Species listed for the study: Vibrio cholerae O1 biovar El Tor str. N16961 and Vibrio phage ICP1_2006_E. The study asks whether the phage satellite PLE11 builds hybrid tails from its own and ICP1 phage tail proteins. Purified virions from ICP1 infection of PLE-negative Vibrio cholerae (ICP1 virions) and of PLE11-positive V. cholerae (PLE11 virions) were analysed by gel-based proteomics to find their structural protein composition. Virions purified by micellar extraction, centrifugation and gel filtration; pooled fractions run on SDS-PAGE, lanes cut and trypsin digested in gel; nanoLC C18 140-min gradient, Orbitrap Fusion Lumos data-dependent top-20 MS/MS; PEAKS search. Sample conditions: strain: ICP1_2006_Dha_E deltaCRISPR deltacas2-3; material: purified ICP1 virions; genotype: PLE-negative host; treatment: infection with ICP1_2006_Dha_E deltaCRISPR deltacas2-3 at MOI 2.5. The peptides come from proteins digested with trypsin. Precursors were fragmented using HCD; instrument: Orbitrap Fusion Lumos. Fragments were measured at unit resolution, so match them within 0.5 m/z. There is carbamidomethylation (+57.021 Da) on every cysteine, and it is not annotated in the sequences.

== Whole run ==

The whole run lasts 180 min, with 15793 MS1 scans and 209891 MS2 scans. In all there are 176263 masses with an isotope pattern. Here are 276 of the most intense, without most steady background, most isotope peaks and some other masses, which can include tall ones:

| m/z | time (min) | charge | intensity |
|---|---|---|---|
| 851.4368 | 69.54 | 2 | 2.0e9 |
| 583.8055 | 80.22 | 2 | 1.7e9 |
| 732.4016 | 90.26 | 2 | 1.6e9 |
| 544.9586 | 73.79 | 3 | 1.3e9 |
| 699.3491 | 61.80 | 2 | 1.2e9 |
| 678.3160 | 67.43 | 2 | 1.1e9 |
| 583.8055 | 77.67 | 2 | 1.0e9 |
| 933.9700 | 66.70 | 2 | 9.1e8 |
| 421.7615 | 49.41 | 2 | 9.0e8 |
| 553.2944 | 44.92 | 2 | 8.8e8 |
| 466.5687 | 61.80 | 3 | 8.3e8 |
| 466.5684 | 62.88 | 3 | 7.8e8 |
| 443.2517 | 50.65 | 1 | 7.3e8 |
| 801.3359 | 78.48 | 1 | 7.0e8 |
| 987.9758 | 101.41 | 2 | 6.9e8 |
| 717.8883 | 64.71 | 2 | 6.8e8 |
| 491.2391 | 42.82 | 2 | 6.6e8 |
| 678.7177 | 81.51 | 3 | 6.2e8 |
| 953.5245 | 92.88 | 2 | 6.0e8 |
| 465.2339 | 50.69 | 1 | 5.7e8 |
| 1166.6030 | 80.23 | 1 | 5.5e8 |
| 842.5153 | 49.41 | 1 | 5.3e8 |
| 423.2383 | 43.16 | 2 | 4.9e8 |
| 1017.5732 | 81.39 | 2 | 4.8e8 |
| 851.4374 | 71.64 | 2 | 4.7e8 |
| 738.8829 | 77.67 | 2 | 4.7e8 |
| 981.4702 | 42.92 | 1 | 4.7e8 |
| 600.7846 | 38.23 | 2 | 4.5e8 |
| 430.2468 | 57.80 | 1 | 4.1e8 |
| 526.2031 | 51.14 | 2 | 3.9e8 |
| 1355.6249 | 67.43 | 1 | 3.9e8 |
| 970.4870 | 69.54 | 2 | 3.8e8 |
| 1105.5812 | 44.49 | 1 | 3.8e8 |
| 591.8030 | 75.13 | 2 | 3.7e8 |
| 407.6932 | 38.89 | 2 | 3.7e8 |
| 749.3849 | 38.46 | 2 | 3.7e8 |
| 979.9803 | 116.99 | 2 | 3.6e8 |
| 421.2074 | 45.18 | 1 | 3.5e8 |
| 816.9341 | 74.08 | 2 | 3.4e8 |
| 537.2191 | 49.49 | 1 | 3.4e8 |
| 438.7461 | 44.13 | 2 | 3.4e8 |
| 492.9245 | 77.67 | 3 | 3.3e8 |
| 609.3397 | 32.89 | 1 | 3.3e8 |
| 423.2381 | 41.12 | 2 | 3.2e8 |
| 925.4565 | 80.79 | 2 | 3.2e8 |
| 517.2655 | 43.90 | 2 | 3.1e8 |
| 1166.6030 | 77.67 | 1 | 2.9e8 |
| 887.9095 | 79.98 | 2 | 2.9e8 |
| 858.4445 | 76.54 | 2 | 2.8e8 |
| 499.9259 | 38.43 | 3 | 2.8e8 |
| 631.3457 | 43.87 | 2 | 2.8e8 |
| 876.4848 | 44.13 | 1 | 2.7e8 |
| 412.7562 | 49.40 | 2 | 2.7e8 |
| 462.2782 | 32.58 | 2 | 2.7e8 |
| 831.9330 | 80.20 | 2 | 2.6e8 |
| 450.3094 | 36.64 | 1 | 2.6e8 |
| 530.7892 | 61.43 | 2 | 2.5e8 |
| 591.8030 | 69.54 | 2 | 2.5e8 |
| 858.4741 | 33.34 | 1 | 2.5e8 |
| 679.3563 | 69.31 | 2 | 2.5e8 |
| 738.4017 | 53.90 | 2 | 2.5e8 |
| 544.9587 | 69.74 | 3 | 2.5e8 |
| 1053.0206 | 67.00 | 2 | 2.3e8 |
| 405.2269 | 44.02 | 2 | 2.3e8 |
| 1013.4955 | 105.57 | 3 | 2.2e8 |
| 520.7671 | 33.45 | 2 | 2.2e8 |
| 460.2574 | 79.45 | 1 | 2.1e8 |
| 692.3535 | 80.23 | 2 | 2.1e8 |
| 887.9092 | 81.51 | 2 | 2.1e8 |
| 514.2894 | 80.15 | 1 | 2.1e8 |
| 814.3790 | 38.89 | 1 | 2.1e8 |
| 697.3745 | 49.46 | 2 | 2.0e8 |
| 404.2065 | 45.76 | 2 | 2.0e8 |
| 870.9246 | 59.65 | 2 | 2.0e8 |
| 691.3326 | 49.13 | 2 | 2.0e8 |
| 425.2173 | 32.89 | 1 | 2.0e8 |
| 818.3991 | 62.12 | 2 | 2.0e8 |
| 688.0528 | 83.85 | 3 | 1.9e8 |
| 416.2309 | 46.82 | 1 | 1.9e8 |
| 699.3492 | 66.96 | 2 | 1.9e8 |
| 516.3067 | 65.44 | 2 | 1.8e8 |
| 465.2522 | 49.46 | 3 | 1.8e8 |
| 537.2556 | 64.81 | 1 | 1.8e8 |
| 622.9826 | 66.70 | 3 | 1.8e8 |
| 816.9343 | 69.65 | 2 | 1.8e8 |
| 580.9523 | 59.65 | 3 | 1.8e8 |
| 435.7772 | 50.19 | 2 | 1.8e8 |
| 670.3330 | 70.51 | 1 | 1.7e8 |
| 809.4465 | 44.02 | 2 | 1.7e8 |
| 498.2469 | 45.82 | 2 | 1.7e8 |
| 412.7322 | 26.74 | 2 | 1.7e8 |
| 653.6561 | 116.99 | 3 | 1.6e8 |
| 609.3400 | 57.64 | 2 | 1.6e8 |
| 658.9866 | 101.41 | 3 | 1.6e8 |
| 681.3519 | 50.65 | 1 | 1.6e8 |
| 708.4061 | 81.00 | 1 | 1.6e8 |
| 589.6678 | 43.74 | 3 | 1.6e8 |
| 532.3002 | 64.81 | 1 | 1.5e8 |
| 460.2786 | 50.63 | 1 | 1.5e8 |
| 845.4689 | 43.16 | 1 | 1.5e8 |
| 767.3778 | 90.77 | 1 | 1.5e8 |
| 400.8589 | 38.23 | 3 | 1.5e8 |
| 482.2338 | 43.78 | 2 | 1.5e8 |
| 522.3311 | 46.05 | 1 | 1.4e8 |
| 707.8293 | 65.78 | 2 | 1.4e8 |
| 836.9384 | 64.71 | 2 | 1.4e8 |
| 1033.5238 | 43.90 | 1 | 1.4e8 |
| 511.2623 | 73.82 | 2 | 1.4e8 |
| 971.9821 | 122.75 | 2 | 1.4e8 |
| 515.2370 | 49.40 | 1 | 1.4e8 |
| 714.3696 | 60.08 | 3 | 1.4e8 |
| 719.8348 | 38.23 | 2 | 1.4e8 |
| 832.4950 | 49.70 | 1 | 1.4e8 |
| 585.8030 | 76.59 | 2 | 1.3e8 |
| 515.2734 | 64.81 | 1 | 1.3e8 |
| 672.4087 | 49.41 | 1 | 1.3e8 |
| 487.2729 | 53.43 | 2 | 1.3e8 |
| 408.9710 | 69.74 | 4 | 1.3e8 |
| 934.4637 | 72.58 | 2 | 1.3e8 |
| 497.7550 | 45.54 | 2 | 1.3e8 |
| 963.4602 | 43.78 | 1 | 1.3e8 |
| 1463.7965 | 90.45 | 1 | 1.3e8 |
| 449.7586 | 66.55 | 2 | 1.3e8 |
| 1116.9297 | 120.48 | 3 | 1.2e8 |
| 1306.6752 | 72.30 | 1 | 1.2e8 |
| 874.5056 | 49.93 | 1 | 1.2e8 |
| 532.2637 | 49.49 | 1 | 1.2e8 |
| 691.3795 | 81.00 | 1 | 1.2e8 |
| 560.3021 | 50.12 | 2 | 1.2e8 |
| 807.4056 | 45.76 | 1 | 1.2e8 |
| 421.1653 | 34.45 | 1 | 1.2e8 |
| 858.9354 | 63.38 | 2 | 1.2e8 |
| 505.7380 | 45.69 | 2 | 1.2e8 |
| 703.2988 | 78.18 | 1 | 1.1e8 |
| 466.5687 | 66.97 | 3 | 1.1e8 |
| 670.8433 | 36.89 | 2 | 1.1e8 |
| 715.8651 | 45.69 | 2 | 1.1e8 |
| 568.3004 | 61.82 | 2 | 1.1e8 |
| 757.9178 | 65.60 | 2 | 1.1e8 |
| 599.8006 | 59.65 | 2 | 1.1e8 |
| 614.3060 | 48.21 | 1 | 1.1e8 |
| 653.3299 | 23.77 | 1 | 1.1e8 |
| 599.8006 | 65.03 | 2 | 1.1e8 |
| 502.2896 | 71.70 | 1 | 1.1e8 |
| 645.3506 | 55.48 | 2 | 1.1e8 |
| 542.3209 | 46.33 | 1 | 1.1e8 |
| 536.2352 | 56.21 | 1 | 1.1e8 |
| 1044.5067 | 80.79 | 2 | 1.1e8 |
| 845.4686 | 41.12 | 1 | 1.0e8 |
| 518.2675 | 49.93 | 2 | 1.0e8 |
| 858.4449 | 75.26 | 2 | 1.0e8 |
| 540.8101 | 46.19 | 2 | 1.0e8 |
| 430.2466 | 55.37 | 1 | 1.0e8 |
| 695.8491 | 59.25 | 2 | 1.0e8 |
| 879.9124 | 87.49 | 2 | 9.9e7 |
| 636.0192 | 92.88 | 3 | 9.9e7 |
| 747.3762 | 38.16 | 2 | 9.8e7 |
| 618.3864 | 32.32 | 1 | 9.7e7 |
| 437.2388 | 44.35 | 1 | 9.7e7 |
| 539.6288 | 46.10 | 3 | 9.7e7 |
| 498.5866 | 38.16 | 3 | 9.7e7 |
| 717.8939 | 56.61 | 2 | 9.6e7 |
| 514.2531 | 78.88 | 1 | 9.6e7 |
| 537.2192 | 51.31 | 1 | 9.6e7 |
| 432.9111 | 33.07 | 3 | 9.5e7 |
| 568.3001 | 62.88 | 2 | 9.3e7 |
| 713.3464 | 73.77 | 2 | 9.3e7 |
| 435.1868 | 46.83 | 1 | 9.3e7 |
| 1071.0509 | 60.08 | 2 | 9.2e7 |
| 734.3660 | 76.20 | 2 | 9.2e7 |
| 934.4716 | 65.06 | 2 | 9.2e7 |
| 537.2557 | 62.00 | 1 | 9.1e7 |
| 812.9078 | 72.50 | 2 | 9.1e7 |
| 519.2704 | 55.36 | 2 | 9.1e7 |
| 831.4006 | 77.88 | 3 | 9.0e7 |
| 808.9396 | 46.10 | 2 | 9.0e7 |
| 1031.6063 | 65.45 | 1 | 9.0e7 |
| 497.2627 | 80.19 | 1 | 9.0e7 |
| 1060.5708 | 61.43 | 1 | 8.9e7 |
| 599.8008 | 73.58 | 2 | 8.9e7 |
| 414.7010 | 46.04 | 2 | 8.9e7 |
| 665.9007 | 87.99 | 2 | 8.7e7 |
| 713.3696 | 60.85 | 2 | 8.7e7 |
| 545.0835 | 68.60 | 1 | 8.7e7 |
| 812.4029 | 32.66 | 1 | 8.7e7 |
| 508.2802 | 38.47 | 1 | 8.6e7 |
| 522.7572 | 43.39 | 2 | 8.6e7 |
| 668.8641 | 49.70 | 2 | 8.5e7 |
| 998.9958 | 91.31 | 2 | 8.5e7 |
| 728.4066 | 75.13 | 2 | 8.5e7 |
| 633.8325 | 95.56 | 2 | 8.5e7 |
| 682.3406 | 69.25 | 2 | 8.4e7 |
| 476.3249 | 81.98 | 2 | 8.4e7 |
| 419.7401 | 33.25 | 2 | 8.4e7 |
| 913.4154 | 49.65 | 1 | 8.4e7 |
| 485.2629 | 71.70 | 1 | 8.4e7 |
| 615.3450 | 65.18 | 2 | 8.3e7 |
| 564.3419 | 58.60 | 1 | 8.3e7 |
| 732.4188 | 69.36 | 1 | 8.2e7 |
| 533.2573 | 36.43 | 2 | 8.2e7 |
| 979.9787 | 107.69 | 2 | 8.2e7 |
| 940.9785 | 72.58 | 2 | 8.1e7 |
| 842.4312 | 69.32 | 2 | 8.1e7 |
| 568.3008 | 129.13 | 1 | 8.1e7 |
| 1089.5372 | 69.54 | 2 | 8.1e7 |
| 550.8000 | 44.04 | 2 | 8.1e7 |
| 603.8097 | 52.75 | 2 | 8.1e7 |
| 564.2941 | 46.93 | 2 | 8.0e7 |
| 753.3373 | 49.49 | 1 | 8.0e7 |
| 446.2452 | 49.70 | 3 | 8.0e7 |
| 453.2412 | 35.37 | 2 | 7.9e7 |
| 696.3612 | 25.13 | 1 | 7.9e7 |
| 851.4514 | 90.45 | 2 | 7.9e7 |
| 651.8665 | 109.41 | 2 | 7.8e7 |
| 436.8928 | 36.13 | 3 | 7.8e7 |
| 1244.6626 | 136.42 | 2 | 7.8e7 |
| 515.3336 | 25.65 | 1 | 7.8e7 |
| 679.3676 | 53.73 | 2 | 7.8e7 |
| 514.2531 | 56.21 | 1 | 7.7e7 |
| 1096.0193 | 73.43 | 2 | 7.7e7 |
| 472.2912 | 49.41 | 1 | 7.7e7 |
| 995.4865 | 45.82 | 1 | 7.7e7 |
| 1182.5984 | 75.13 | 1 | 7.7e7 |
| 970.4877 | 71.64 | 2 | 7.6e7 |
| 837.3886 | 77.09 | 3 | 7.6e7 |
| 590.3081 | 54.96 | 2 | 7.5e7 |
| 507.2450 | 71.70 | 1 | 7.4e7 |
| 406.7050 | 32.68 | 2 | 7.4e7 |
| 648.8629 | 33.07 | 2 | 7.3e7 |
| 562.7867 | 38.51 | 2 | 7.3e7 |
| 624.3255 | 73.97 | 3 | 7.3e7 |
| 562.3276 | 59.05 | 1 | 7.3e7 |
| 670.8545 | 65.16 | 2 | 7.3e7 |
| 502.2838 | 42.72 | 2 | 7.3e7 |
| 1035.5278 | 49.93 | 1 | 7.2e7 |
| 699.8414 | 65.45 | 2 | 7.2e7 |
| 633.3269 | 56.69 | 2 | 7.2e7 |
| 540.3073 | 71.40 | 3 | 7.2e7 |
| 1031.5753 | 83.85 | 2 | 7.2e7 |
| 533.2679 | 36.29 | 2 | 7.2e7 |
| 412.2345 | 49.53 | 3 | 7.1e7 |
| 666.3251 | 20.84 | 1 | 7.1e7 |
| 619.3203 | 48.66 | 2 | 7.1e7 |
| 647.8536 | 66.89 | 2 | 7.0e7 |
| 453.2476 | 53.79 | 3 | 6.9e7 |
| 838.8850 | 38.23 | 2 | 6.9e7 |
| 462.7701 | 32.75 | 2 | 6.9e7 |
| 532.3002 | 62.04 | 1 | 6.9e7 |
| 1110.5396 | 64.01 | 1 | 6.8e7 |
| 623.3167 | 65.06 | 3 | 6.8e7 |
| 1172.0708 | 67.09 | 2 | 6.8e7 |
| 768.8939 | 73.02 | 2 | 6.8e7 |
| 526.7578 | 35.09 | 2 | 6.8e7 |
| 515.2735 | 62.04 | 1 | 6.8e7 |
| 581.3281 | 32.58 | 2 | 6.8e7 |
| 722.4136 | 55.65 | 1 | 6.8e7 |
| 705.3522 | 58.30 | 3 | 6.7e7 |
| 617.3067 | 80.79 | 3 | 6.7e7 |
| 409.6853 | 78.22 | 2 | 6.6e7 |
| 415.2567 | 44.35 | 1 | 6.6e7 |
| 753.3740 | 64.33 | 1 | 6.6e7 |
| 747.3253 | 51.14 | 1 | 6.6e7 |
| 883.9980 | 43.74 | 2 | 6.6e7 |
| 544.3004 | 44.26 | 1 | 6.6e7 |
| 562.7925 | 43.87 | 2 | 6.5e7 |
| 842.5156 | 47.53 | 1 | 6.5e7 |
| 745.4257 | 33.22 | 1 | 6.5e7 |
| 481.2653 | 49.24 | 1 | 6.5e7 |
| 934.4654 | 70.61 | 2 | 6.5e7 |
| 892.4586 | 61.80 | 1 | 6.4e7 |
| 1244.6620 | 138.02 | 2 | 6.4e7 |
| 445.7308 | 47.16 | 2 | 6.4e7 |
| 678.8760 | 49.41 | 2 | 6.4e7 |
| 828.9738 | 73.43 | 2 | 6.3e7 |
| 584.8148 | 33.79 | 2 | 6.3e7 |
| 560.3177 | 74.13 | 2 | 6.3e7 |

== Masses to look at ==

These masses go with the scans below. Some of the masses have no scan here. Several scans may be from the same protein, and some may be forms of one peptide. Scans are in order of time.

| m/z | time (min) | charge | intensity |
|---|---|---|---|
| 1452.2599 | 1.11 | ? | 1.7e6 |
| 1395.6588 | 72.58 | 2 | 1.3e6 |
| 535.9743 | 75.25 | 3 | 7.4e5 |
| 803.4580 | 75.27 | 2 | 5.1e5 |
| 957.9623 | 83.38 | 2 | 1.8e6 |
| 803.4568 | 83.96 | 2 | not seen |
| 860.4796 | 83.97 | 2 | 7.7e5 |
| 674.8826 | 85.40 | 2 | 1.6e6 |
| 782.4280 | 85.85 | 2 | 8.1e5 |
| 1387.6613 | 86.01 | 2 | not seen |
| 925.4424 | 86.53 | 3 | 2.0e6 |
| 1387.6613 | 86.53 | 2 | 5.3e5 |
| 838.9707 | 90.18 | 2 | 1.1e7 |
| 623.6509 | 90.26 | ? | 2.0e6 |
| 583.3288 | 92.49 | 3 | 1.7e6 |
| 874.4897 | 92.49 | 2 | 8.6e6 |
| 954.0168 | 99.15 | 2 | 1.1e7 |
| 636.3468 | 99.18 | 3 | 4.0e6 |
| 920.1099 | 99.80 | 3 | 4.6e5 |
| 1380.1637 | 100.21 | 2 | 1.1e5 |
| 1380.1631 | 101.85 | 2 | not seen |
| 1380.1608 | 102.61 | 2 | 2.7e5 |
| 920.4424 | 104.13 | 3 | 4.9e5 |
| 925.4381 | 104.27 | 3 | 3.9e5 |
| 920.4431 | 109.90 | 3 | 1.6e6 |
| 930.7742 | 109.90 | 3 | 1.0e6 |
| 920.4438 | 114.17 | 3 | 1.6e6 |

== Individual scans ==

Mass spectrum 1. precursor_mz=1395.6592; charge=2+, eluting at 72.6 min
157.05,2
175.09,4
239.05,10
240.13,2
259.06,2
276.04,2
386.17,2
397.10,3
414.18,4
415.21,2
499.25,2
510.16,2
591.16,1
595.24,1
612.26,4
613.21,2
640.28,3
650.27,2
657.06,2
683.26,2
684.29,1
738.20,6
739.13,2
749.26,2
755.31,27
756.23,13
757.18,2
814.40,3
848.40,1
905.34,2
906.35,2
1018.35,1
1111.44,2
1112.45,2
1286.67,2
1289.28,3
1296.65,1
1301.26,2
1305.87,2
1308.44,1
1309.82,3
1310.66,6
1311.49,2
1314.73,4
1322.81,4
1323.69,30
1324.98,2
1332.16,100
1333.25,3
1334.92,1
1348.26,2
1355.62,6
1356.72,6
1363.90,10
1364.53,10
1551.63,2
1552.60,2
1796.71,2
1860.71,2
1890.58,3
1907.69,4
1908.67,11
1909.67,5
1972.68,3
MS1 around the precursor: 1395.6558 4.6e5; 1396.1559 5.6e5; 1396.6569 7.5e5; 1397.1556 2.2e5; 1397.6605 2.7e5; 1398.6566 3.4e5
Candidates:
1. RQEIIDSM(ox)GENNGFTSM(ox)VVLCTTR 90%
From: Putative major head protein (ORF122, F1D1E5, Vibrio phage ICP1)
Peak labels: 755.31 b6, 756.23 b6+i, 738.20 b6-NH3, 612.26 a5, 414.18 b3, 175.09 y1, 397.10 b3-NH3, 814.40 a7, 640.28 b5, 259.06 y2-NH3, 386.17 a3, 739.13 b6-NH3+i, 650.27 y5, 848.40 y7

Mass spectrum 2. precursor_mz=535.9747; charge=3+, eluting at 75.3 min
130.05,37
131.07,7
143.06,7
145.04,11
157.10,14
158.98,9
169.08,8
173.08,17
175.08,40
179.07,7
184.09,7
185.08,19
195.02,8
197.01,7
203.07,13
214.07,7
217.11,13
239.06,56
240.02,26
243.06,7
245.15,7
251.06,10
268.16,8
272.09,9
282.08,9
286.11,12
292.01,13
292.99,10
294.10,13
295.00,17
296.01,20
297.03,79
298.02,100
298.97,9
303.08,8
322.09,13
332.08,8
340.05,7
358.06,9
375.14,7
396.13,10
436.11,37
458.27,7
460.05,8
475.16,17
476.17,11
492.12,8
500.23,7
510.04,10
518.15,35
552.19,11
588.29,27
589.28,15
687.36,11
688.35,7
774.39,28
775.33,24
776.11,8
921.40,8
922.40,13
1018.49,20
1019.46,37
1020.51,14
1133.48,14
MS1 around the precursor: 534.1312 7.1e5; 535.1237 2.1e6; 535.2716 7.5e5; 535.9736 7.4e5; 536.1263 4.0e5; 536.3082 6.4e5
Candidates:
1. TTTAVNPFSVLATKR 99%
From: Putative major head protein (ORF122, F1D1E5, Vibrio phage ICP1)
Peak labels: 175.08 y1, 774.39 y7, 588.29 y5 or b6, 1018.49 b10 or y9, 185.08 b2-H2O, 475.16 y4, 157.10 y1-H2O, 203.07 b2, 286.11 b3-H2O or y2-NH3, 687.36 y6, 510.04 y9^2 or b10^2, 303.08 y2, 921.40 y8, 460.05 b9^2, 458.27 y4-NH3, 375.14 b4

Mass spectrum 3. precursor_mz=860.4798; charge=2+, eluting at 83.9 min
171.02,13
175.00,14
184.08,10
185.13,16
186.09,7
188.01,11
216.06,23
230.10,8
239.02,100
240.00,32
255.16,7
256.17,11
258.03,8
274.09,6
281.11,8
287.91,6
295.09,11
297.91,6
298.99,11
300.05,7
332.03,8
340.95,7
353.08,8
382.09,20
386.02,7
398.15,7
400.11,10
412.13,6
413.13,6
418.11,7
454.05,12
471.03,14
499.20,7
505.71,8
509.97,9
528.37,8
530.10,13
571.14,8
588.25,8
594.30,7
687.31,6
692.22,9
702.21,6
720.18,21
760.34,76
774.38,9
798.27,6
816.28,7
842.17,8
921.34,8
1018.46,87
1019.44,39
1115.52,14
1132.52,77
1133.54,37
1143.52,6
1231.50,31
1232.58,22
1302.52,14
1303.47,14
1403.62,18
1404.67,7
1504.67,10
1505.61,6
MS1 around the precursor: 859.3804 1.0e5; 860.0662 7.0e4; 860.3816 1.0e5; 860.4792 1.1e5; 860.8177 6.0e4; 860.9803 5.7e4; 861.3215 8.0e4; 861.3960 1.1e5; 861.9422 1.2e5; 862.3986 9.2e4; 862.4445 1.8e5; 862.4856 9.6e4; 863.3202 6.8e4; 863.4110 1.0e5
Compared with scan 2, the neutral mass is about 114.04 Da heavier. Recurring here: scan 2's y1, y6, y7 and y8.
Candidates:
1. NTTTAVNPFSVLATKR 99%
From: Putative major head protein (ORF122, F1D1E5, Vibrio phage ICP1)
Peak labels: 1018.46 y9, 1132.52 y10, 1019.44 y9+i, 1133.54 y10+i, 1231.50 y11, 216.06 b2, 1232.58 y11+i, 1403.62 y13, 1115.52 y10-NH3 or b11-NH3, 471.03 b5-H2O, 175.00 y1, 1302.52 y12, 188.01 a2, 298.99 b3-H2O, 400.11 b4-H2O, 1504.67 y14, 509.97 y9^2, 774.38 y7, 588.25 y5 or b6, 921.34 y8, 1404.67 y13+i, 386.02 y3-H2O, 418.11 b4, 1505.61 y14+i, 702.21 b7, 687.31 y6

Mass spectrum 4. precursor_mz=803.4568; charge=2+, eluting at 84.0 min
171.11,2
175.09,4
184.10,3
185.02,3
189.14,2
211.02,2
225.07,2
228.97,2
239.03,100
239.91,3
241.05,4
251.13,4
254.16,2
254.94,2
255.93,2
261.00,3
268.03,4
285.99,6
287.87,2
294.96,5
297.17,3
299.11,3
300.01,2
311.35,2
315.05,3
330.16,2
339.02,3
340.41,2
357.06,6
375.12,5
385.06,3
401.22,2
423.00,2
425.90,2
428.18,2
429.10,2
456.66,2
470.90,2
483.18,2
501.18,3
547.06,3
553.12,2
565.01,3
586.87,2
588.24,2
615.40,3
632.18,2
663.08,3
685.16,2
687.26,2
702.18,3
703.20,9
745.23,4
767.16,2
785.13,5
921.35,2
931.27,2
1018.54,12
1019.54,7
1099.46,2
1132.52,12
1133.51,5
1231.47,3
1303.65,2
Candidates:
1. TTTAVNPFSVLATKR 99%
From: Putative major head protein (ORF122, F1D1E5, Vibrio phage ICP1)
Peak labels: 1018.54 y9, 1132.52 y10, 1019.54 y9+i, 357.06 b4-H2O, 1133.51 y10+i, 375.12 b4, 1303.65 b13

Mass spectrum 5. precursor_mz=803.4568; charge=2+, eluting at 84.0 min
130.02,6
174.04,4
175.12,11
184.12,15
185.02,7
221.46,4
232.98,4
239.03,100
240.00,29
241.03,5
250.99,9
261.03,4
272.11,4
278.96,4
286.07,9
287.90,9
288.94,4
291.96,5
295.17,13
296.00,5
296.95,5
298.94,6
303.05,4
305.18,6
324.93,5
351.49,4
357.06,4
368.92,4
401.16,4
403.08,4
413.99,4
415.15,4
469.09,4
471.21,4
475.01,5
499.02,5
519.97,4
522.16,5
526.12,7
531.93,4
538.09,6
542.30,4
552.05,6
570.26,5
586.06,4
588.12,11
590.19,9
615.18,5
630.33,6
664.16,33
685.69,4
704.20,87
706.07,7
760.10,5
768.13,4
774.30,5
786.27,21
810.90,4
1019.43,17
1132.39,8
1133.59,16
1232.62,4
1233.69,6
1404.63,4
Same neutral mass as scan 2, in a different charge state, but 9 min later. Recurring here: scan 2's y2, y4 and y7.
Candidates:
1. TTTAVNPFSVLATKR 60%
From: Putative major head protein (ORF122, F1D1E5, Vibrio phage ICP1), if the peptide is right
Peak labels: 588.12 b6 or y5, 175.12 y1 or a2, 286.07 b3-H2O or y2-NH3, 1132.39 y10, 475.01 y4, 774.30 y7, 357.06 b4-H2O, 303.05 y2

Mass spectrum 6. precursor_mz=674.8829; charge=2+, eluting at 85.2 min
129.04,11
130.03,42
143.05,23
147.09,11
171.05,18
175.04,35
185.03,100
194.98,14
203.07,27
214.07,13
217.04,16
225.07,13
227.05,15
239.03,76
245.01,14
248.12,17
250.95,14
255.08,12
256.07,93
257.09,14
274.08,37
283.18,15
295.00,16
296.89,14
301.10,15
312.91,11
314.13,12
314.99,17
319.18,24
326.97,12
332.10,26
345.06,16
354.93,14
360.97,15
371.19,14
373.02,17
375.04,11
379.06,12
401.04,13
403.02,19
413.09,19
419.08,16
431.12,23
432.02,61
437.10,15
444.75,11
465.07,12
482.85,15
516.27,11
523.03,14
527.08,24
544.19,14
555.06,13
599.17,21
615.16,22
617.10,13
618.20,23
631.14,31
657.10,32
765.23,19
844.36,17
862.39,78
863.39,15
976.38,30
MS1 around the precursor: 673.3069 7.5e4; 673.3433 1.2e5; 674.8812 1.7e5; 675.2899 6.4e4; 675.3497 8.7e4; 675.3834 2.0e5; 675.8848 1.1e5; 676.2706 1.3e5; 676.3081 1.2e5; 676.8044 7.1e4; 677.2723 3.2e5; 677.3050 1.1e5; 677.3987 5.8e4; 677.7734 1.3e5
Candidates:
1. TTAVNPFSVLATK 99%
From: Putative major head protein (ORF122, F1D1E5, Vibrio phage ICP1)
Peak labels: 185.03 b2-H2O, 256.07 b3-H2O, 862.39 y8, 432.02 y4, 274.08 b3, 175.04 a2, 976.38 y9, 203.07 b2, 319.18 y3, 618.20 y6, 765.23 y7, 373.02 b4, 844.36 y8-H2O, 248.12 y2, 345.06 a4, 863.39 y8+i, 354.93 b4-H2O, 129.04 y1-H2O, 147.09 y1

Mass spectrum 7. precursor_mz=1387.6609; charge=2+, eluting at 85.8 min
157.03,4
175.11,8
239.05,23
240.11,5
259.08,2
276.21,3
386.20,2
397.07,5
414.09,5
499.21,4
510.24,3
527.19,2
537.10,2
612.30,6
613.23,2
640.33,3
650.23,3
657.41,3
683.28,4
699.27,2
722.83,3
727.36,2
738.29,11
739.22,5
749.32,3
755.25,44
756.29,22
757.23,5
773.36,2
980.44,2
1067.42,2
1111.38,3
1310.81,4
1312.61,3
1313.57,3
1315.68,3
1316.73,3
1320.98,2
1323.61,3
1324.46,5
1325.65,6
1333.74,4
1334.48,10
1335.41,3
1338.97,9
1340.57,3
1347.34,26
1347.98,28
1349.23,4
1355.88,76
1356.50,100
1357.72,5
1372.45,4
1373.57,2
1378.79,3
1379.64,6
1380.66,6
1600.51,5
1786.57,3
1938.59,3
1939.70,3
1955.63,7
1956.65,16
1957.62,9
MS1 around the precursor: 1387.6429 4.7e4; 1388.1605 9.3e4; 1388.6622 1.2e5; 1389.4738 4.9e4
Against scan 1, this peptide measures about 16.00 Da lighter. Recurring here: that scan's b3, b5, b6, y1 and y5.
Candidates:
1. RQEIIDSMGENNGFTSM(ox)VVLCTTR 85%
From: Putative major head protein (ORF122, F1D1E5, Vibrio phage ICP1)
Peak labels: 755.25 b6, 756.29 b6+i, 738.29 b6-NH3, 175.11 y1, 612.30 a5, 397.07 b3-NH3, 739.22 b6-NH3+i, 414.09 b3, 157.03 y1-H2O, 499.21 a4, 1313.57 y11-NH3, 650.23 y5, 640.33 b5, 510.24 b4-NH3, 1312.61 y11-H2O, 276.21 y2, 749.32 y6, 1378.79 precursor-H2O^2, 527.19 b4, 386.20 a3, 537.10 y4, 727.36 a6, 259.08 y2-NH3

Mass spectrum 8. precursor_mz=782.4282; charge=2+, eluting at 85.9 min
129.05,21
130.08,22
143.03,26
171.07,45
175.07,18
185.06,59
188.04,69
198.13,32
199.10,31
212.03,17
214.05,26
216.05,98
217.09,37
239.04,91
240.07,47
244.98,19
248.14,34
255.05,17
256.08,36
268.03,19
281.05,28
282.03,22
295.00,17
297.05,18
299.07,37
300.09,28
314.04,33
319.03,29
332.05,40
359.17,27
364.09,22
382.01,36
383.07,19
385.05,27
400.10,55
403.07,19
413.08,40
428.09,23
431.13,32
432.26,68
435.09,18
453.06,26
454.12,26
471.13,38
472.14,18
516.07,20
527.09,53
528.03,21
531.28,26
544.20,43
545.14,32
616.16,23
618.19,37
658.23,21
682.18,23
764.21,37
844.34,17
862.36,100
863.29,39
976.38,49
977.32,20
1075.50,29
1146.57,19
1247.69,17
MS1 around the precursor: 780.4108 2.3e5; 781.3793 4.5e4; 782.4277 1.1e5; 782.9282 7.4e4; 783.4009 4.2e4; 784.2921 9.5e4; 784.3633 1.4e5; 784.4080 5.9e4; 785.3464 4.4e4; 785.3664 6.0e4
Compared with scan 3, this peptide measures about 156.10 Da lighter. The peaks in common include that scan's b2. Moved by the same mass: scan 3's y6 to 531.28 (y5 here), y7 to 618.19 (y6 here), y9 to 862.36 (y8 here), y10 to 976.38 (y9 here), y11 to 1075.50 (y10 here).
Candidates:
1. NTTTAVNPFSVLATK 99%
From: Putative major head protein (ORF122, F1D1E5, Vibrio phage ICP1)
Peak labels: 862.36 y8, 216.05 b2, 188.04 a2, 432.26 y4, 400.10 b4-H2O, 976.38 y9, 863.29 y8+i, 471.13 b5-H2O, 299.07 b3-H2O, 618.19 y6, 248.14 y2, 198.13 b2-H2O, 1075.50 y10, 319.03 y3, 531.28 y5, 130.08 y1-NH3, 129.05 y1-H2O, 977.32 y9+i, 1146.57 y11, 844.34 y8-H2O, 1247.69 y12

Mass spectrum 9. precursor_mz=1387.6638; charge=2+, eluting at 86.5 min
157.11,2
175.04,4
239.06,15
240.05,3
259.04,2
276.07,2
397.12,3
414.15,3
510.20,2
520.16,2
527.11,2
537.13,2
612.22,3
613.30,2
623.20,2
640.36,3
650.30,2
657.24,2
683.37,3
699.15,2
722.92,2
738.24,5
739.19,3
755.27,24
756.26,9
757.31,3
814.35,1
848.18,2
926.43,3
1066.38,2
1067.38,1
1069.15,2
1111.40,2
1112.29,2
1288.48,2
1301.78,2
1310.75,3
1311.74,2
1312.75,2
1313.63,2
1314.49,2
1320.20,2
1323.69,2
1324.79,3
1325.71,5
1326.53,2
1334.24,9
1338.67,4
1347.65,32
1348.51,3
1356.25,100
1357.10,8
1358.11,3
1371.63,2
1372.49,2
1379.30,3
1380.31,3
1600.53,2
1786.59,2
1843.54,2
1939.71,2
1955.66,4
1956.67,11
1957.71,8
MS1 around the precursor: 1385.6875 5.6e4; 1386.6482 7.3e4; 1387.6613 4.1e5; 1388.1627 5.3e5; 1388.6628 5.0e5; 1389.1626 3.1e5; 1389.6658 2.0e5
Same precursor as scan 7. A modification may sit on another residue here, which would move the fragments between the two sites. Recurring here: that scan's b3, b4, b5, b6, y1, y2, y4 and y5.
Candidates:
1. RQEIIDSM(ox)GENNGFTSMVVLCTTR 85%
2. RQEIIDSMGENNGFTSM(ox)VVLCTTR 15%
From: Putative major head protein (ORF122, F1D1E5, Vibrio phage ICP1)
Peak labels for the first candidate: 755.27 b6, 756.26 b6+i, 738.24 b6-NH3, 175.04 y1, 414.15 b3, 397.12 b3-NH3, 612.22 a5, 640.36 b5, 1371.63 y12, 510.20 b4-NH3, 527.11 b4, 650.30 y5, 157.11 y1-H2O, 1372.49 y12+i, 276.07 y2, 537.13 y4

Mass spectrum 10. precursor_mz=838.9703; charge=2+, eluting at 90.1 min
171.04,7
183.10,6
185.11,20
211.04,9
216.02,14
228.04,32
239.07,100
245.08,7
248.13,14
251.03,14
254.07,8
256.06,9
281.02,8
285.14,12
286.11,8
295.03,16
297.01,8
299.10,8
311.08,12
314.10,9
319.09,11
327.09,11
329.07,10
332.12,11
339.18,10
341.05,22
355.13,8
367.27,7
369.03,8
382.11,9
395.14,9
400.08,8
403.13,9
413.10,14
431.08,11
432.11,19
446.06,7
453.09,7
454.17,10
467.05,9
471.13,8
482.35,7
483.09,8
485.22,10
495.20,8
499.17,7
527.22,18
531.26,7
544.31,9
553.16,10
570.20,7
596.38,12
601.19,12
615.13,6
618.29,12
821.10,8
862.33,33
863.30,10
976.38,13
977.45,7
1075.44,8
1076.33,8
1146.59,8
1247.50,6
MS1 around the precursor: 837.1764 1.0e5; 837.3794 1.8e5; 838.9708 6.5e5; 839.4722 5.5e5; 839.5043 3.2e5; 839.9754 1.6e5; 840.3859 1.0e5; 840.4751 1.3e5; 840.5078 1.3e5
Against scan 8, the neutral mass is about 113.08 Da heavier. Recurring here: scan 8's y2, y3, y4, y6, y8, y9, y10 and y12. Moved by the same mass: scan 8's b2 to 329.07 (b3 here).
Candidates:
1. INTTTAVNPFSVLATK 99%
From: Putative major head protein (ORF122, F1D1E5, Vibrio phage ICP1)
Peak labels: 862.33 y8, 228.04 b2, 432.11 y4, 413.10 b4-NH3, 248.13 y2, 976.38 y9, 311.08 b3-H2O, 618.29 y6, 601.19 y6-NH3, 319.09 y3, 863.30 y8+i, 329.07 b3, 211.04 b2-NH3, 1146.59 y11 or b11, 1075.44 y10, 977.45 y9+i, 1247.50 y12

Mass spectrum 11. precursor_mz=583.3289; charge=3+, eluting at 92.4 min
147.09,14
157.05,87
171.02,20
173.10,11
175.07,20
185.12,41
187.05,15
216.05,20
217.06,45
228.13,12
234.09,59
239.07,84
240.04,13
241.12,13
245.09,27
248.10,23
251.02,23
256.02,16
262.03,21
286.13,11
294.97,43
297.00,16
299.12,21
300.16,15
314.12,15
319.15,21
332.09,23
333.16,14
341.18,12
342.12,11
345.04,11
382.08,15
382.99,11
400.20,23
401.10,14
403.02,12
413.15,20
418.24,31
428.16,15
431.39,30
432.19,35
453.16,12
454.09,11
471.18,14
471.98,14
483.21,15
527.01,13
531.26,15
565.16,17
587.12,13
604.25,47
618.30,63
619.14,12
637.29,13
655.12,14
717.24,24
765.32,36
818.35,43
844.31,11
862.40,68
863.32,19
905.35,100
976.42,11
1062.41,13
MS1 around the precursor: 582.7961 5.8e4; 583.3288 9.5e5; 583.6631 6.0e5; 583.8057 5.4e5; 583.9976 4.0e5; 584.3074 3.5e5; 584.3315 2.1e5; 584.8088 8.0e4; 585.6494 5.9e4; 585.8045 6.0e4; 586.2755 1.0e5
Relative to scan 10, the neutral mass is about 71.04 Da heavier. Shared peaks include that scan's y2, y3, y4, y6, y8 and y9. Shifted by that mass: scan 10's b2 to 299.12 (b3 here), b3 to 400.20 (b4 here).
Candidates:
1. AINTTTAVNPFSVLATK 99%
From: Putative major head protein (ORF122, F1D1E5, Vibrio phage ICP1)
Peak labels: 157.05 a2, 862.40 y8, 618.30 y6, 217.06 y4^2, 185.12 b2, 765.32 y7, 432.19 y4, 400.20 b4, 248.10 y2, 299.12 b3, 319.15 y3, 863.32 y8+i, 483.21 b5-H2O or b10-H2O^2, 531.26 y5, 147.09 y1, 619.14 y6+i, 976.42 y9

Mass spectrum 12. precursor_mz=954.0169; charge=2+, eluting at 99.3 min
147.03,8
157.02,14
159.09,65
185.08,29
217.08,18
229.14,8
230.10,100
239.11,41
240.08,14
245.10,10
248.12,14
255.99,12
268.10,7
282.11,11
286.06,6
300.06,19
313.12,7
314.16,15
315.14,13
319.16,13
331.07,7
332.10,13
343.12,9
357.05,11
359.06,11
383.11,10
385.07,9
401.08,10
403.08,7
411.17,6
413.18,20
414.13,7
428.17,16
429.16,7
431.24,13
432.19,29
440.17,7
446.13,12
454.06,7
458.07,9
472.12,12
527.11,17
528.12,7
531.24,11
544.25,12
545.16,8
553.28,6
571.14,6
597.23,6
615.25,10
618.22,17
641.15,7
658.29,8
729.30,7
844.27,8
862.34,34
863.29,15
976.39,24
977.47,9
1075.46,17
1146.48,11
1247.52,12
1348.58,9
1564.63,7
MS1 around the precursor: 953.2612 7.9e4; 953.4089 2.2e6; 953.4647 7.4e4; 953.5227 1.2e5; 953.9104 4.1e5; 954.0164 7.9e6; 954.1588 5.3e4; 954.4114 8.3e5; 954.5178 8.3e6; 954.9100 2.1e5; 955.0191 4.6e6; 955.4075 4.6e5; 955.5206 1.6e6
Compared with scan 11, the neutral mass is about 159.05 Da heavier. The peaks in common include scan 11's y1, y2, y3, y4, y5, y6, y8 and y9. Shifted by that mass: that scan's b3 to 458.07 (b5 here).
Candidates:
1. TGAIN(deam)TTTAVNPFSVLATK 99%
From: Putative major head protein (ORF122, F1D1E5, Vibrio phage ICP1)
Peak labels: 230.10 b3, 159.09 b2, 862.34 y8, 432.19 y4, 976.39 y9, 1075.46 y10, 618.22 y6, 863.29 y8+i, 248.12 y2, 319.16 y3, 1247.52 y12, 531.24 y5, 1146.48 y11, 343.12 b4, 1348.58 y13, 977.47 y9+i, 458.07 b5, 147.03 y1, 1564.63 y15, 440.17 b5-H2O

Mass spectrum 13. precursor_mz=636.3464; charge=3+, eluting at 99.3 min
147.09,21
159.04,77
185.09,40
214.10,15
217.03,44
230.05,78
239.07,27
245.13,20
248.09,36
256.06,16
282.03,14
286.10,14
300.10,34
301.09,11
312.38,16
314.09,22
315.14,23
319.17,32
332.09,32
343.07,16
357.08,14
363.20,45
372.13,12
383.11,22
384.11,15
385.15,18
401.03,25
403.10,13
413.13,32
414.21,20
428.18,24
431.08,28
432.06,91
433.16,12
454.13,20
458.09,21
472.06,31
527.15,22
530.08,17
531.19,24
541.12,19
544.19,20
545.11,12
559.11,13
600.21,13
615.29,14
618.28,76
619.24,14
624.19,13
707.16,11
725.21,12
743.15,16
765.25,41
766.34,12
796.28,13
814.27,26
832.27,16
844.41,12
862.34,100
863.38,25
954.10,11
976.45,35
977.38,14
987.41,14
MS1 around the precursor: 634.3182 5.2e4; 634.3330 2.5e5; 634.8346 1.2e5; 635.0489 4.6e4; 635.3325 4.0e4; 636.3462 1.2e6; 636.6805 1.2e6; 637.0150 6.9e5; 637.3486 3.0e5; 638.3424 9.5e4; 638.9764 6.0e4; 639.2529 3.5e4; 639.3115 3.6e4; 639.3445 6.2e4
The same neutral mass as scan 12, at another charge and at about the same time. Recurring here: scan 12's y1, y2, y3, y4, y5, y6, y8 and y9.
Candidates:
1. TGAIN(deam)TTTAVNPFSVLATK 95%
From: Putative major head protein (ORF122, F1D1E5, Vibrio phage ICP1)
Peak labels: 862.34 y8, 432.06 y4, 230.05 b3, 159.04 b2, 618.28 y6, 765.25 y7, 248.09 y2, 976.45 y9, 319.17 y3, 863.38 y8+i, 531.19 y5, 458.09 b5, 147.09 y1, 541.12 b6-H2O, 832.27 b9, 343.07 b4, 619.24 y6+i, 977.38 y9+i, 559.11 b6, 624.19 y12^2, 600.21 y6-H2O, 766.34 y7+i, 433.16 y4+i, 725.21 y14^2, 844.41 y8-H2O

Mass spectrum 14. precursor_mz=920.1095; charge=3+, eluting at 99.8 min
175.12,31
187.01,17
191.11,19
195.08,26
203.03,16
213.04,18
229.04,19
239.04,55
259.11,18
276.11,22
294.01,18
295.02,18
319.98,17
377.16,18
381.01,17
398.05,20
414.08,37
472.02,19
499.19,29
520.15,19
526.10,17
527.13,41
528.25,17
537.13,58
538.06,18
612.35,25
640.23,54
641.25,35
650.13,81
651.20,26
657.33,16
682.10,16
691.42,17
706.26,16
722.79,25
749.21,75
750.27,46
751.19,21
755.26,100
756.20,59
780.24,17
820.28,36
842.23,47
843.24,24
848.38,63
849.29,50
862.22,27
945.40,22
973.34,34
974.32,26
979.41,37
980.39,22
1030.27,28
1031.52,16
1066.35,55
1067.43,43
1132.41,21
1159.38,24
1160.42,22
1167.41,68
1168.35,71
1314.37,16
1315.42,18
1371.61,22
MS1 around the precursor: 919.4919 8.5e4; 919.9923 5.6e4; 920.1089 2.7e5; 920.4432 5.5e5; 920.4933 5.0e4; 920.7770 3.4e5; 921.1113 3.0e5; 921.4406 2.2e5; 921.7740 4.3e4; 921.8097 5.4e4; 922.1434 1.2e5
Compared with scan 7, this peptide measures about 16.00 Da lighter. Recurring here: scan 7's b4, b5, b6, y1, y2, y4, y5 and y6.
Candidates:
1. RQEIIDSMGENNGFTSMVVLCTTR 99%
From: Putative major head protein (ORF122, F1D1E5, Vibrio phage ICP1)
Peak labels: 755.26 b6, 650.13 y5, 749.21 y6, 1167.41 y10, 848.38 y7, 756.20 b6+i, 537.13 y4, 1066.35 y9, 640.23 b5, 842.23 b7, 750.27 y6+i, 1067.43 y9+i, 527.13 b4, 414.08 b3, 979.41 y8, 973.34 b8, 175.12 y1, 499.19 a4, 1030.27 b9, 651.20 y5+i, 974.32 b8+i, 722.79 b13^2, 843.24 b7+i, 1159.38 b10, 1371.61 y12, 276.11 y2, 980.39 y8+i, 520.15 y4-NH3, 377.16 y3, 538.06 y4+i, 528.25 b4+i, 1314.37 y11

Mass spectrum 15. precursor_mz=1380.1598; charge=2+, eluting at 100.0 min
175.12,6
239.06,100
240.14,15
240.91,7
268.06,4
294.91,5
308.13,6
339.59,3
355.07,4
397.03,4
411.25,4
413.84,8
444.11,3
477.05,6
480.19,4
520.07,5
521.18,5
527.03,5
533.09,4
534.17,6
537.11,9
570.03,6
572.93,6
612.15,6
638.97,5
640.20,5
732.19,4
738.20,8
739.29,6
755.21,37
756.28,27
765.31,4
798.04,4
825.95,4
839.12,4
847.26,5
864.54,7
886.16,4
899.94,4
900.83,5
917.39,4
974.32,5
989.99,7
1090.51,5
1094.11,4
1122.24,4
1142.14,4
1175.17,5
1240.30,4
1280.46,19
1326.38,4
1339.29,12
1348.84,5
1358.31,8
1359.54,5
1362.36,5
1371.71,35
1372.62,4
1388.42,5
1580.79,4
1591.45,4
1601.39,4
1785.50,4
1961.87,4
Relative to scan 14, this peptide measures about 1.00 Da heavier. Recurring here: scan 14's b4, b6, y1 and y4.
Candidates:
1. RQEIIDSMGENN(deam)GFTSMVVLCTTR 55%
From: Putative major head protein (ORF122, F1D1E5, Vibrio phage ICP1), if the peptide is right
Peak labels: 755.21 b6, 537.11 y4, 738.20 b6-NH3, 175.12 y1, 612.15 a5, 1388.42 b12, 527.03 b4, 520.07 y4-NH3, 397.03 b3-NH3, 732.19 y6-NH3, 268.06 b2-NH3

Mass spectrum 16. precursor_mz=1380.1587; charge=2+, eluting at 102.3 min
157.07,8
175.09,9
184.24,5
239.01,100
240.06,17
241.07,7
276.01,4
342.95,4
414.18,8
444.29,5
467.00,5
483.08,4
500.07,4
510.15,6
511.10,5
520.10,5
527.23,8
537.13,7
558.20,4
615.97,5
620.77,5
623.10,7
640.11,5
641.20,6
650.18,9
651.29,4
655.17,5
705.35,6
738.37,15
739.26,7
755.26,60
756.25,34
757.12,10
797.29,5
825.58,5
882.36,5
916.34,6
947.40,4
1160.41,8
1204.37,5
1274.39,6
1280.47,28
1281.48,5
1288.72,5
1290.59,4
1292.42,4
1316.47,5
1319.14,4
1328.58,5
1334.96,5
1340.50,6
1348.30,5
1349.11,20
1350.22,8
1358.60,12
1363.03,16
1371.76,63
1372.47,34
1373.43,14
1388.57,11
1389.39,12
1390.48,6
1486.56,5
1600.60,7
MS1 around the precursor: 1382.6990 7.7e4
Relative to scan 14, the neutral mass is about 1.00 Da heavier. Shared peaks include scan 14's b3, b4, b6, y1, y2, y4 and y5.
Candidates:
1. RQEIIDSMGENN(deam)GFTSMVVLCTTR 95%
From: Putative major head protein (ORF122, F1D1E5, Vibrio phage ICP1)
Peak labels: 755.26 b6, 756.25 b6+i, 738.37 b6-NH3, 1389.39 b12+i, 1388.57 b12, 175.09 y1, 650.18 y5, 414.18 b3, 527.23 b4, 157.07 y1-H2O, 739.26 b6-NH3+i, 1600.60 y14, 537.13 y4, 510.15 b4-NH3, 1486.56 y13, 520.10 y4-NH3, 651.29 y5+i, 276.01 y2

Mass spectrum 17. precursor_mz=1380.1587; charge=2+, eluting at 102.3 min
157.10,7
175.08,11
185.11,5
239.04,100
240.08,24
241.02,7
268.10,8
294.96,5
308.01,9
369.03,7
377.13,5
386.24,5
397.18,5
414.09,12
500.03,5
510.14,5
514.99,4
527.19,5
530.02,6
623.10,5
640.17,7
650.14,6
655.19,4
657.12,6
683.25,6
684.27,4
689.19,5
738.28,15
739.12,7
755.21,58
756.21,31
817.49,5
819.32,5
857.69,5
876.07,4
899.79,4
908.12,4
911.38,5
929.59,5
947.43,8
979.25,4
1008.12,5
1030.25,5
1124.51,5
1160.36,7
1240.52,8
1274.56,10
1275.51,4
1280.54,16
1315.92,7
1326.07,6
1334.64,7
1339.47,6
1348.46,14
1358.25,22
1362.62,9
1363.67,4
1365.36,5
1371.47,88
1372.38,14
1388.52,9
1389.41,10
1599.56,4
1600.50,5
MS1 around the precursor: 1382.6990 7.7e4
Same precursor as scan 16 and at about the same time. The peaks in common include that scan's b3, b4, b6, b12, y1, y5 and y14.
Candidates:
1. RQEIIDSMGENN(deam)GFTSMVVLCTTR 80%
From: Putative major head protein (ORF122, F1D1E5, Vibrio phage ICP1), if the peptide is right
Peak labels: 755.21 b6, 756.21 b6+i, 738.28 b6-NH3, 414.09 b3, 175.08 y1, 1388.52 b12, 947.43 b17-H2O^2, 268.10 b2-NH3, 640.17 b5, 739.12 b6-NH3+i, 157.10 y1-H2O, 650.14 y5, 397.18 b3-NH3, 623.10 b5-NH3, 386.24 a3, 1600.50 y14, 527.19 b4, 510.14 b4-NH3, 1030.25 b9, 377.13 y3, 979.25 y8

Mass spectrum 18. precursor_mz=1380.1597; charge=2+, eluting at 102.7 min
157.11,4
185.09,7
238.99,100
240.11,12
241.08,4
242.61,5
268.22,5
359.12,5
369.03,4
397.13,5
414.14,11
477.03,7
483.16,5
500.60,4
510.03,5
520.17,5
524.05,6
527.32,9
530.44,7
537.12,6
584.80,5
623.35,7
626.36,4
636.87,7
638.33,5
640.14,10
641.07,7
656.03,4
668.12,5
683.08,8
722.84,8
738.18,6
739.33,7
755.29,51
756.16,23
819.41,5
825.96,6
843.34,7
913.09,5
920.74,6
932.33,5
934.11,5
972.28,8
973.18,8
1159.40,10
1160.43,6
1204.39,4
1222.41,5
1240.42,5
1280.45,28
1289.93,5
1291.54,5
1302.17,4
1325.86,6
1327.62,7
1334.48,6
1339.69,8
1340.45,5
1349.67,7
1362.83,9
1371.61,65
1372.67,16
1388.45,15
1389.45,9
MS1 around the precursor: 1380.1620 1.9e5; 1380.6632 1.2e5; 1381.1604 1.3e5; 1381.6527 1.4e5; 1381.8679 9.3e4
Same precursor as scan 16 and at about the same time. Shared peaks include scan 16's b3, b4, b6, b12 and y4.
Candidates:
1. RQEIIDSMGENN(deam)GFTSMVVLCTTR 85%
From: Putative major head protein (ORF122, F1D1E5, Vibrio phage ICP1)
Peak labels: 755.29 b6, 756.16 b6+i, 1388.45 b12, 414.14 b3, 640.14 b5, 1159.40 b10, 1389.45 b12+i, 527.32 b4, 973.18 b8, 623.35 b5-NH3, 537.12 y4, 1160.43 b10+i, 738.18 b6-NH3, 520.17 y4-NH3, 397.13 b3-NH3, 359.12 y3-H2O, 1302.17 y23^2

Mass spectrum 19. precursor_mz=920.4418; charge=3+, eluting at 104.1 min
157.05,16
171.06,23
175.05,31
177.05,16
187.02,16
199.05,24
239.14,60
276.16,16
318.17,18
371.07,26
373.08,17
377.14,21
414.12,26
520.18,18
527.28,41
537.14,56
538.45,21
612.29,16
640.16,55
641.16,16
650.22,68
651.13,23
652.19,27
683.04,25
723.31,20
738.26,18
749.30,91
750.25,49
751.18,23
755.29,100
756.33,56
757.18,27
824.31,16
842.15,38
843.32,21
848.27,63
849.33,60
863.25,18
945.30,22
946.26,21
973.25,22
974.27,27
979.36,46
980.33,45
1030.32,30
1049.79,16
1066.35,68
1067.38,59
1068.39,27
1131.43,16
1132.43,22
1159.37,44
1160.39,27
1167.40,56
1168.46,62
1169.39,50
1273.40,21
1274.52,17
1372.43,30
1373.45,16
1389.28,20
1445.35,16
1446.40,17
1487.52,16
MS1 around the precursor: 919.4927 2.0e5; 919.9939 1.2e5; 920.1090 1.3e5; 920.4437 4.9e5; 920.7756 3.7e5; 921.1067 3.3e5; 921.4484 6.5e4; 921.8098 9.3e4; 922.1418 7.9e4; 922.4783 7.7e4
The same neutral mass as scan 16, in a different charge state, but 2 min later. Recurring here: that scan's b3, b4, b6, y1, y2, y4 and y5.
Candidates:
1. RQEIIDSMGENN(deam)GFTSMVVLCTTR 50%
2. RQEIIDSMGENNGFTSMVVLCTTR selected as M+1 25%
3. RQEIIDSMGEN(deam)NGFTSMVVLCTTR 20%
From: Putative major head protein (ORF122, F1D1E5, Vibrio phage ICP1)
Peak labels for the first candidate: 755.29 b6, 749.30 y6, 1066.35 y9, 650.22 y5, 848.27 y7, 1167.40 y10, 537.14 y4, 756.33 b6+i, 640.16 b5, 750.25 y6+i, 979.36 y8, 1159.37 b10, 527.28 b4, 842.15 b7, 175.05 y1, 1030.32 b9, 1160.39 b10+i, 414.12 b3, 651.13 y5+i, 945.30 a8, 973.25 b8, 377.14 y3, 843.32 b7+i, 1273.40 b11, 723.31 b13^2, 738.26 b6-NH3, 1274.52 b11+i, 1446.40 b13+i, 157.05 y1-H2O, 824.31 b7-H2O, 1445.35 b13, 1131.43 a10, 276.16 y2, 641.16 b5+i

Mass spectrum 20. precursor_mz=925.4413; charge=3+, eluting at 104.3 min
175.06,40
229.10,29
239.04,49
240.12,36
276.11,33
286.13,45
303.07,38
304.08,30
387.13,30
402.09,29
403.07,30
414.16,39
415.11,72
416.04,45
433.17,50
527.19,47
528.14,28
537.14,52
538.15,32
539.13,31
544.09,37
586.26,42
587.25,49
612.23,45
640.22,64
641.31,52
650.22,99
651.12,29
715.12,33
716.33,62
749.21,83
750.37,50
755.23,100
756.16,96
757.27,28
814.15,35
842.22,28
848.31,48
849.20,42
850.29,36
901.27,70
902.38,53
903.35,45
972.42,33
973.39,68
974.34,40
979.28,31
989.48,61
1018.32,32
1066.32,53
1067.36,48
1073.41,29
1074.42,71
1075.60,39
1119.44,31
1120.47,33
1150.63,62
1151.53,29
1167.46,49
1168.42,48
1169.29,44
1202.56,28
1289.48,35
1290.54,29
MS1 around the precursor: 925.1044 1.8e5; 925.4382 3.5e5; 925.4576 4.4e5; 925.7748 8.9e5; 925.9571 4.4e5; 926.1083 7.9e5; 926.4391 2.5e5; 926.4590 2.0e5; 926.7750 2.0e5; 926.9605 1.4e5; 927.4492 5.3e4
The same neutral mass as scan 7, at another charge, but 18 min later. A modification may sit on another residue here, which would move the fragments between the two sites. The peaks in common include scan 7's b4, b5, b6, y1, y2, y4, y5 and y6.
Candidates:
1. RQEIIDSM(ox)GENNGFTSMVVLCTTR 99%
From: Putative major head protein (ORF122, F1D1E5, Vibrio phage ICP1)
Peak labels: 755.23 b6, 650.22 y5, 749.21 y6, 640.22 b5, 989.48 b8, 1066.32 y9, 537.14 y4, 750.37 y6+i, 1167.46 y10, 848.31 y7, 527.19 b4, 175.06 y1, 414.16 b3, 1289.48 b11, 276.11 y2, 979.28 y8, 1119.44 b20^2, 651.12 y5+i, 1290.54 b11+i, 842.22 b7

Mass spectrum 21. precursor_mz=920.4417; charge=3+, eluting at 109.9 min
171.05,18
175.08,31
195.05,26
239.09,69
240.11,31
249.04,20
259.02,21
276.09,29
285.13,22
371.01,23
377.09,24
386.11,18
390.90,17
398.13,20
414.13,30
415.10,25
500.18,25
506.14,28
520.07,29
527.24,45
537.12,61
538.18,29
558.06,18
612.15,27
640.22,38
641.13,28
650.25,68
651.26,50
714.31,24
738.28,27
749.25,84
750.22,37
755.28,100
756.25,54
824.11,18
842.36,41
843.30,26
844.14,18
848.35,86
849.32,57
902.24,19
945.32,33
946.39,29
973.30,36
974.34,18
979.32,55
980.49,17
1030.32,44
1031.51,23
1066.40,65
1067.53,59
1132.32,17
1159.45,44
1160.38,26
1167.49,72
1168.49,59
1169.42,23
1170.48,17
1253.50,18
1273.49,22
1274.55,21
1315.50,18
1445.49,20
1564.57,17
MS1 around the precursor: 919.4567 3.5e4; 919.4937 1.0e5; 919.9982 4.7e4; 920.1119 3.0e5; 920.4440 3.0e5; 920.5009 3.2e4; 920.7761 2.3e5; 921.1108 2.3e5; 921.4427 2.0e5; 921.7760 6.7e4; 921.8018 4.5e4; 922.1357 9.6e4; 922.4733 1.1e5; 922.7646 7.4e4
Candidates:
1. RQEIIDSMGENN(deam)GFTSMVVLCTTR 45%
2. RQEIIDSMGENNGFTSMVVLCTTR selected as M+1 35%
3. RQEIIDSMGEN(deam)NGFTSMVVLCTTR 10%
From: Putative major head protein (ORF122, F1D1E5, Vibrio phage ICP1)
Peak labels for the first candidate: 755.28 b6, 848.35 y7, 749.25 y6, 1167.49 y10, 650.25 y5, 1066.40 y9, 537.12 y4, 1168.49 y10+i, 849.32 y7+i, 979.32 y8, 756.25 b6+i, 527.24 b4, 1030.32 b9, 1159.45 b10, 842.36 b7, 640.22 b5, 750.22 y6+i, 973.30 b8, 945.32 a8, 175.08 y1, 414.13 b3, 276.09 y2, 520.07 y4-NH3, 538.18 y4+i, 738.28 b6-NH3, 843.30 b7+i, 1160.38 b10+i, 714.31 b13-H2O^2, 377.09 y3, 1031.51 b9+i, 285.13 b2, 1273.49 b11, 259.02 y2-NH3, 1274.55 b11+i, 1445.49 b13, 974.34 b8+i, 386.11 a3, 980.49 y8+i

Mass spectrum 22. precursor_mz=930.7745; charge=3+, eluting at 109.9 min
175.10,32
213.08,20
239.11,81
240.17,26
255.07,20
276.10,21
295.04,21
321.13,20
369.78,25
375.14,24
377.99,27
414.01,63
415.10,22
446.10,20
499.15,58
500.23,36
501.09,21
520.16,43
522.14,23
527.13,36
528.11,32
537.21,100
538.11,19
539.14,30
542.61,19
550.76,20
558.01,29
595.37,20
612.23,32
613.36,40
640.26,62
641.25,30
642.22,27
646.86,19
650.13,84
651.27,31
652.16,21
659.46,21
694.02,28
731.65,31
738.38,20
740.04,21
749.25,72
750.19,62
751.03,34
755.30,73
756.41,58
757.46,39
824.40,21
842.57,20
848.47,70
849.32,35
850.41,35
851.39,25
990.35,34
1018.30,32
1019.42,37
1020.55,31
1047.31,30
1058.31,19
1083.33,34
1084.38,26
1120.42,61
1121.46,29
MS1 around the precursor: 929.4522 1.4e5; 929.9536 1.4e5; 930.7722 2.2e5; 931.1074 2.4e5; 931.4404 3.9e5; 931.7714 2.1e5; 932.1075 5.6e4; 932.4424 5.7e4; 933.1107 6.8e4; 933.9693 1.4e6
Same neutral mass as scan 1, in a different charge state, but 37 min later. Shared peaks include scan 1's b3, b5, b6, y1, y5 and y7.
Candidates:
1. RQEIIDSM(ox)GENNGFTSM(ox)VVLCTTR 99%
From: Putative major head protein (ORF122, F1D1E5, Vibrio phage ICP1)
Peak labels: 537.21 y4, 650.13 y5, 755.30 b6, 749.25 y6, 848.47 y7, 414.01 b3, 640.26 b5, 527.13 b4, 849.32 y7+i, 1018.30 y18^2, 175.10 y1, 651.27 y5+i, 641.25 b5+i, 694.02 y12^2 or b12-NH3^2, 377.99 b6^2, 375.14 y6^2, 415.10 b3+i, 824.40 b7-H2O, 276.10 y2, 538.11 y4+i

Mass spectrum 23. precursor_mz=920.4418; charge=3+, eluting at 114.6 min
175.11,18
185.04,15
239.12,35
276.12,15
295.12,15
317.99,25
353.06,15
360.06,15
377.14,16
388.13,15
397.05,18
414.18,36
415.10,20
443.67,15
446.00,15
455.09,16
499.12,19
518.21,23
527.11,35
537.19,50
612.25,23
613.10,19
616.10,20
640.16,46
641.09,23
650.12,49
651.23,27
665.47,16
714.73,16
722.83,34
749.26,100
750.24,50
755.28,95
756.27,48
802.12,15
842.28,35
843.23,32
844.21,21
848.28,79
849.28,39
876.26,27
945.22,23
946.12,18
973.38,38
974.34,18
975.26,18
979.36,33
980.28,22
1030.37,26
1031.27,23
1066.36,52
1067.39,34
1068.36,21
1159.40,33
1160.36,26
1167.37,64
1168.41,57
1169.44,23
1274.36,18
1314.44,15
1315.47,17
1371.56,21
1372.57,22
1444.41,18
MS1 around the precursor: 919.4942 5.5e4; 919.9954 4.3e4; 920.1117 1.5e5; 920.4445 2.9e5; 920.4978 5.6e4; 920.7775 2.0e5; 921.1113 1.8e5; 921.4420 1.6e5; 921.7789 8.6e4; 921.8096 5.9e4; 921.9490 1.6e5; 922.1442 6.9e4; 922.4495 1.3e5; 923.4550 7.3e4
Candidates:
1. RQEIIDSMGENNGFTSMVVLCTTR selected as M+1 55%
2. RQEIIDSMGENN(deam)GFTSMVVLCTTR 20%
3. RQEIIDSMGEN(deam)NGFTSMVVLCTTR 10%
From: Putative major head protein (ORF122, F1D1E5, Vibrio phage ICP1)
Peak labels for the first candidate: 749.26 y6, 755.28 b6, 848.28 y7, 1167.37 y10, 1168.41 y10+i, 1066.36 y9, 750.24 y6+i, 537.19 y4, 650.12 y5, 756.27 b6+i, 640.16 b5, 849.28 y7+i, 973.38 b8, 414.18 b3, 527.11 b4, 842.28 b7, 722.83 b13^2, 1067.39 y9+i, 1159.40 b10, 979.36 y8, 651.23 y5+i, 1160.36 b10+i, 1030.37 b9, 612.25 a5, 641.09 b5+i, 1372.57 y12+i, 980.28 y8+i, 1371.56 y12, 499.12 a4, 175.11 y1, 397.05 b3-NH3, 1444.41 b13, 974.34 b8+i, 377.14 y3, 360.06 y3-NH3, 1314.44 y11, 276.12 y2

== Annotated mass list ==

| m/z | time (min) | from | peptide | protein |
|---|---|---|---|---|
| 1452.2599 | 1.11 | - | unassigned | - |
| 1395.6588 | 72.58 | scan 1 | RQEIIDSM(ox)GENNGFTSM(ox)VVLCTTR | ORF122 |
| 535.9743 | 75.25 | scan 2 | TTTAVNPFSVLATKR | ORF122 |
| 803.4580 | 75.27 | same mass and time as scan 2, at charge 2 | TTTAVNPFSVLATKR | ORF122 |
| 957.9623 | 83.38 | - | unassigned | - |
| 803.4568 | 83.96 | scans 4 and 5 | TTTAVNPFSVLATKR | ORF122 |
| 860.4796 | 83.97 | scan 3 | NTTTAVNPFSVLATKR | ORF122 |
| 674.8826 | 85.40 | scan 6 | TTAVNPFSVLATK | ORF122 |
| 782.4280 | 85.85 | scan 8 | NTTTAVNPFSVLATK | ORF122 |
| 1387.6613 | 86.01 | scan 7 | RQEIIDSMGENNGFTSM(ox)VVLCTTR | ORF122 |
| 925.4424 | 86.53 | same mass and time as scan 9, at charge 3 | RQEIIDSM(ox)GENNGFTSMVVLCTTR (site uncertain) | ORF122 |
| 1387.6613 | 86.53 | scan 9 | RQEIIDSM(ox)GENNGFTSMVVLCTTR (site uncertain) | ORF122 |
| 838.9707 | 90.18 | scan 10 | INTTTAVNPFSVLATK | ORF122 |
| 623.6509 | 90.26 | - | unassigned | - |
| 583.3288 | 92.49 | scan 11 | AINTTTAVNPFSVLATK | ORF122 |
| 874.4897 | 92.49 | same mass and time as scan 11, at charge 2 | AINTTTAVNPFSVLATK | ORF122 |
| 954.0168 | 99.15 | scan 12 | TGAIN(deam)TTTAVNPFSVLATK | ORF122 |
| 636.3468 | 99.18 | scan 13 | TGAIN(deam)TTTAVNPFSVLATK | ORF122 |
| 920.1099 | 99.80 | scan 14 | RQEIIDSMGENNGFTSMVVLCTTR | ORF122 |
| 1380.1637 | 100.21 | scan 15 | RQEIIDSMGENN(deam)GFTSMVVLCTTR (uncertain) | ORF122, if the peptide is right |
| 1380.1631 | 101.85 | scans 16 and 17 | RQEIIDSMGENN(deam)GFTSMVVLCTTR | ORF122 |
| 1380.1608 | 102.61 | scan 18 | RQEIIDSMGENN(deam)GFTSMVVLCTTR | ORF122 |
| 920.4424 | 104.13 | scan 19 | RQEIIDSMGENN(deam)GFTSMVVLCTTR (modification uncertain) | ORF122 |
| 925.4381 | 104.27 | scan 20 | RQEIIDSM(ox)GENNGFTSMVVLCTTR | ORF122 |
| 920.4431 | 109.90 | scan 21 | RQEIIDSMGENN(deam)GFTSMVVLCTTR (modification uncertain) | ORF122 |
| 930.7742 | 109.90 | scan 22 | RQEIIDSM(ox)GENNGFTSM(ox)VVLCTTR | ORF122 |
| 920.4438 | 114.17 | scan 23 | RQEIIDSMGENNGFTSMVVLCTTR selected as M+1 (modification uncertain) | ORF122 |

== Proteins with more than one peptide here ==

- Scans 1, 2, 3, 4, 6, 7, 8, 9, 10, 11, 12, 13, 14, 16, 18, 19, 20, 21, 22 and 23: 8 peptides of Putative major head protein (ORF122, F1D1E5, Vibrio phage ICP1). These scans cover residues 169-211 of its 339 residues. Scans 5, 15 and 17 may belong here too.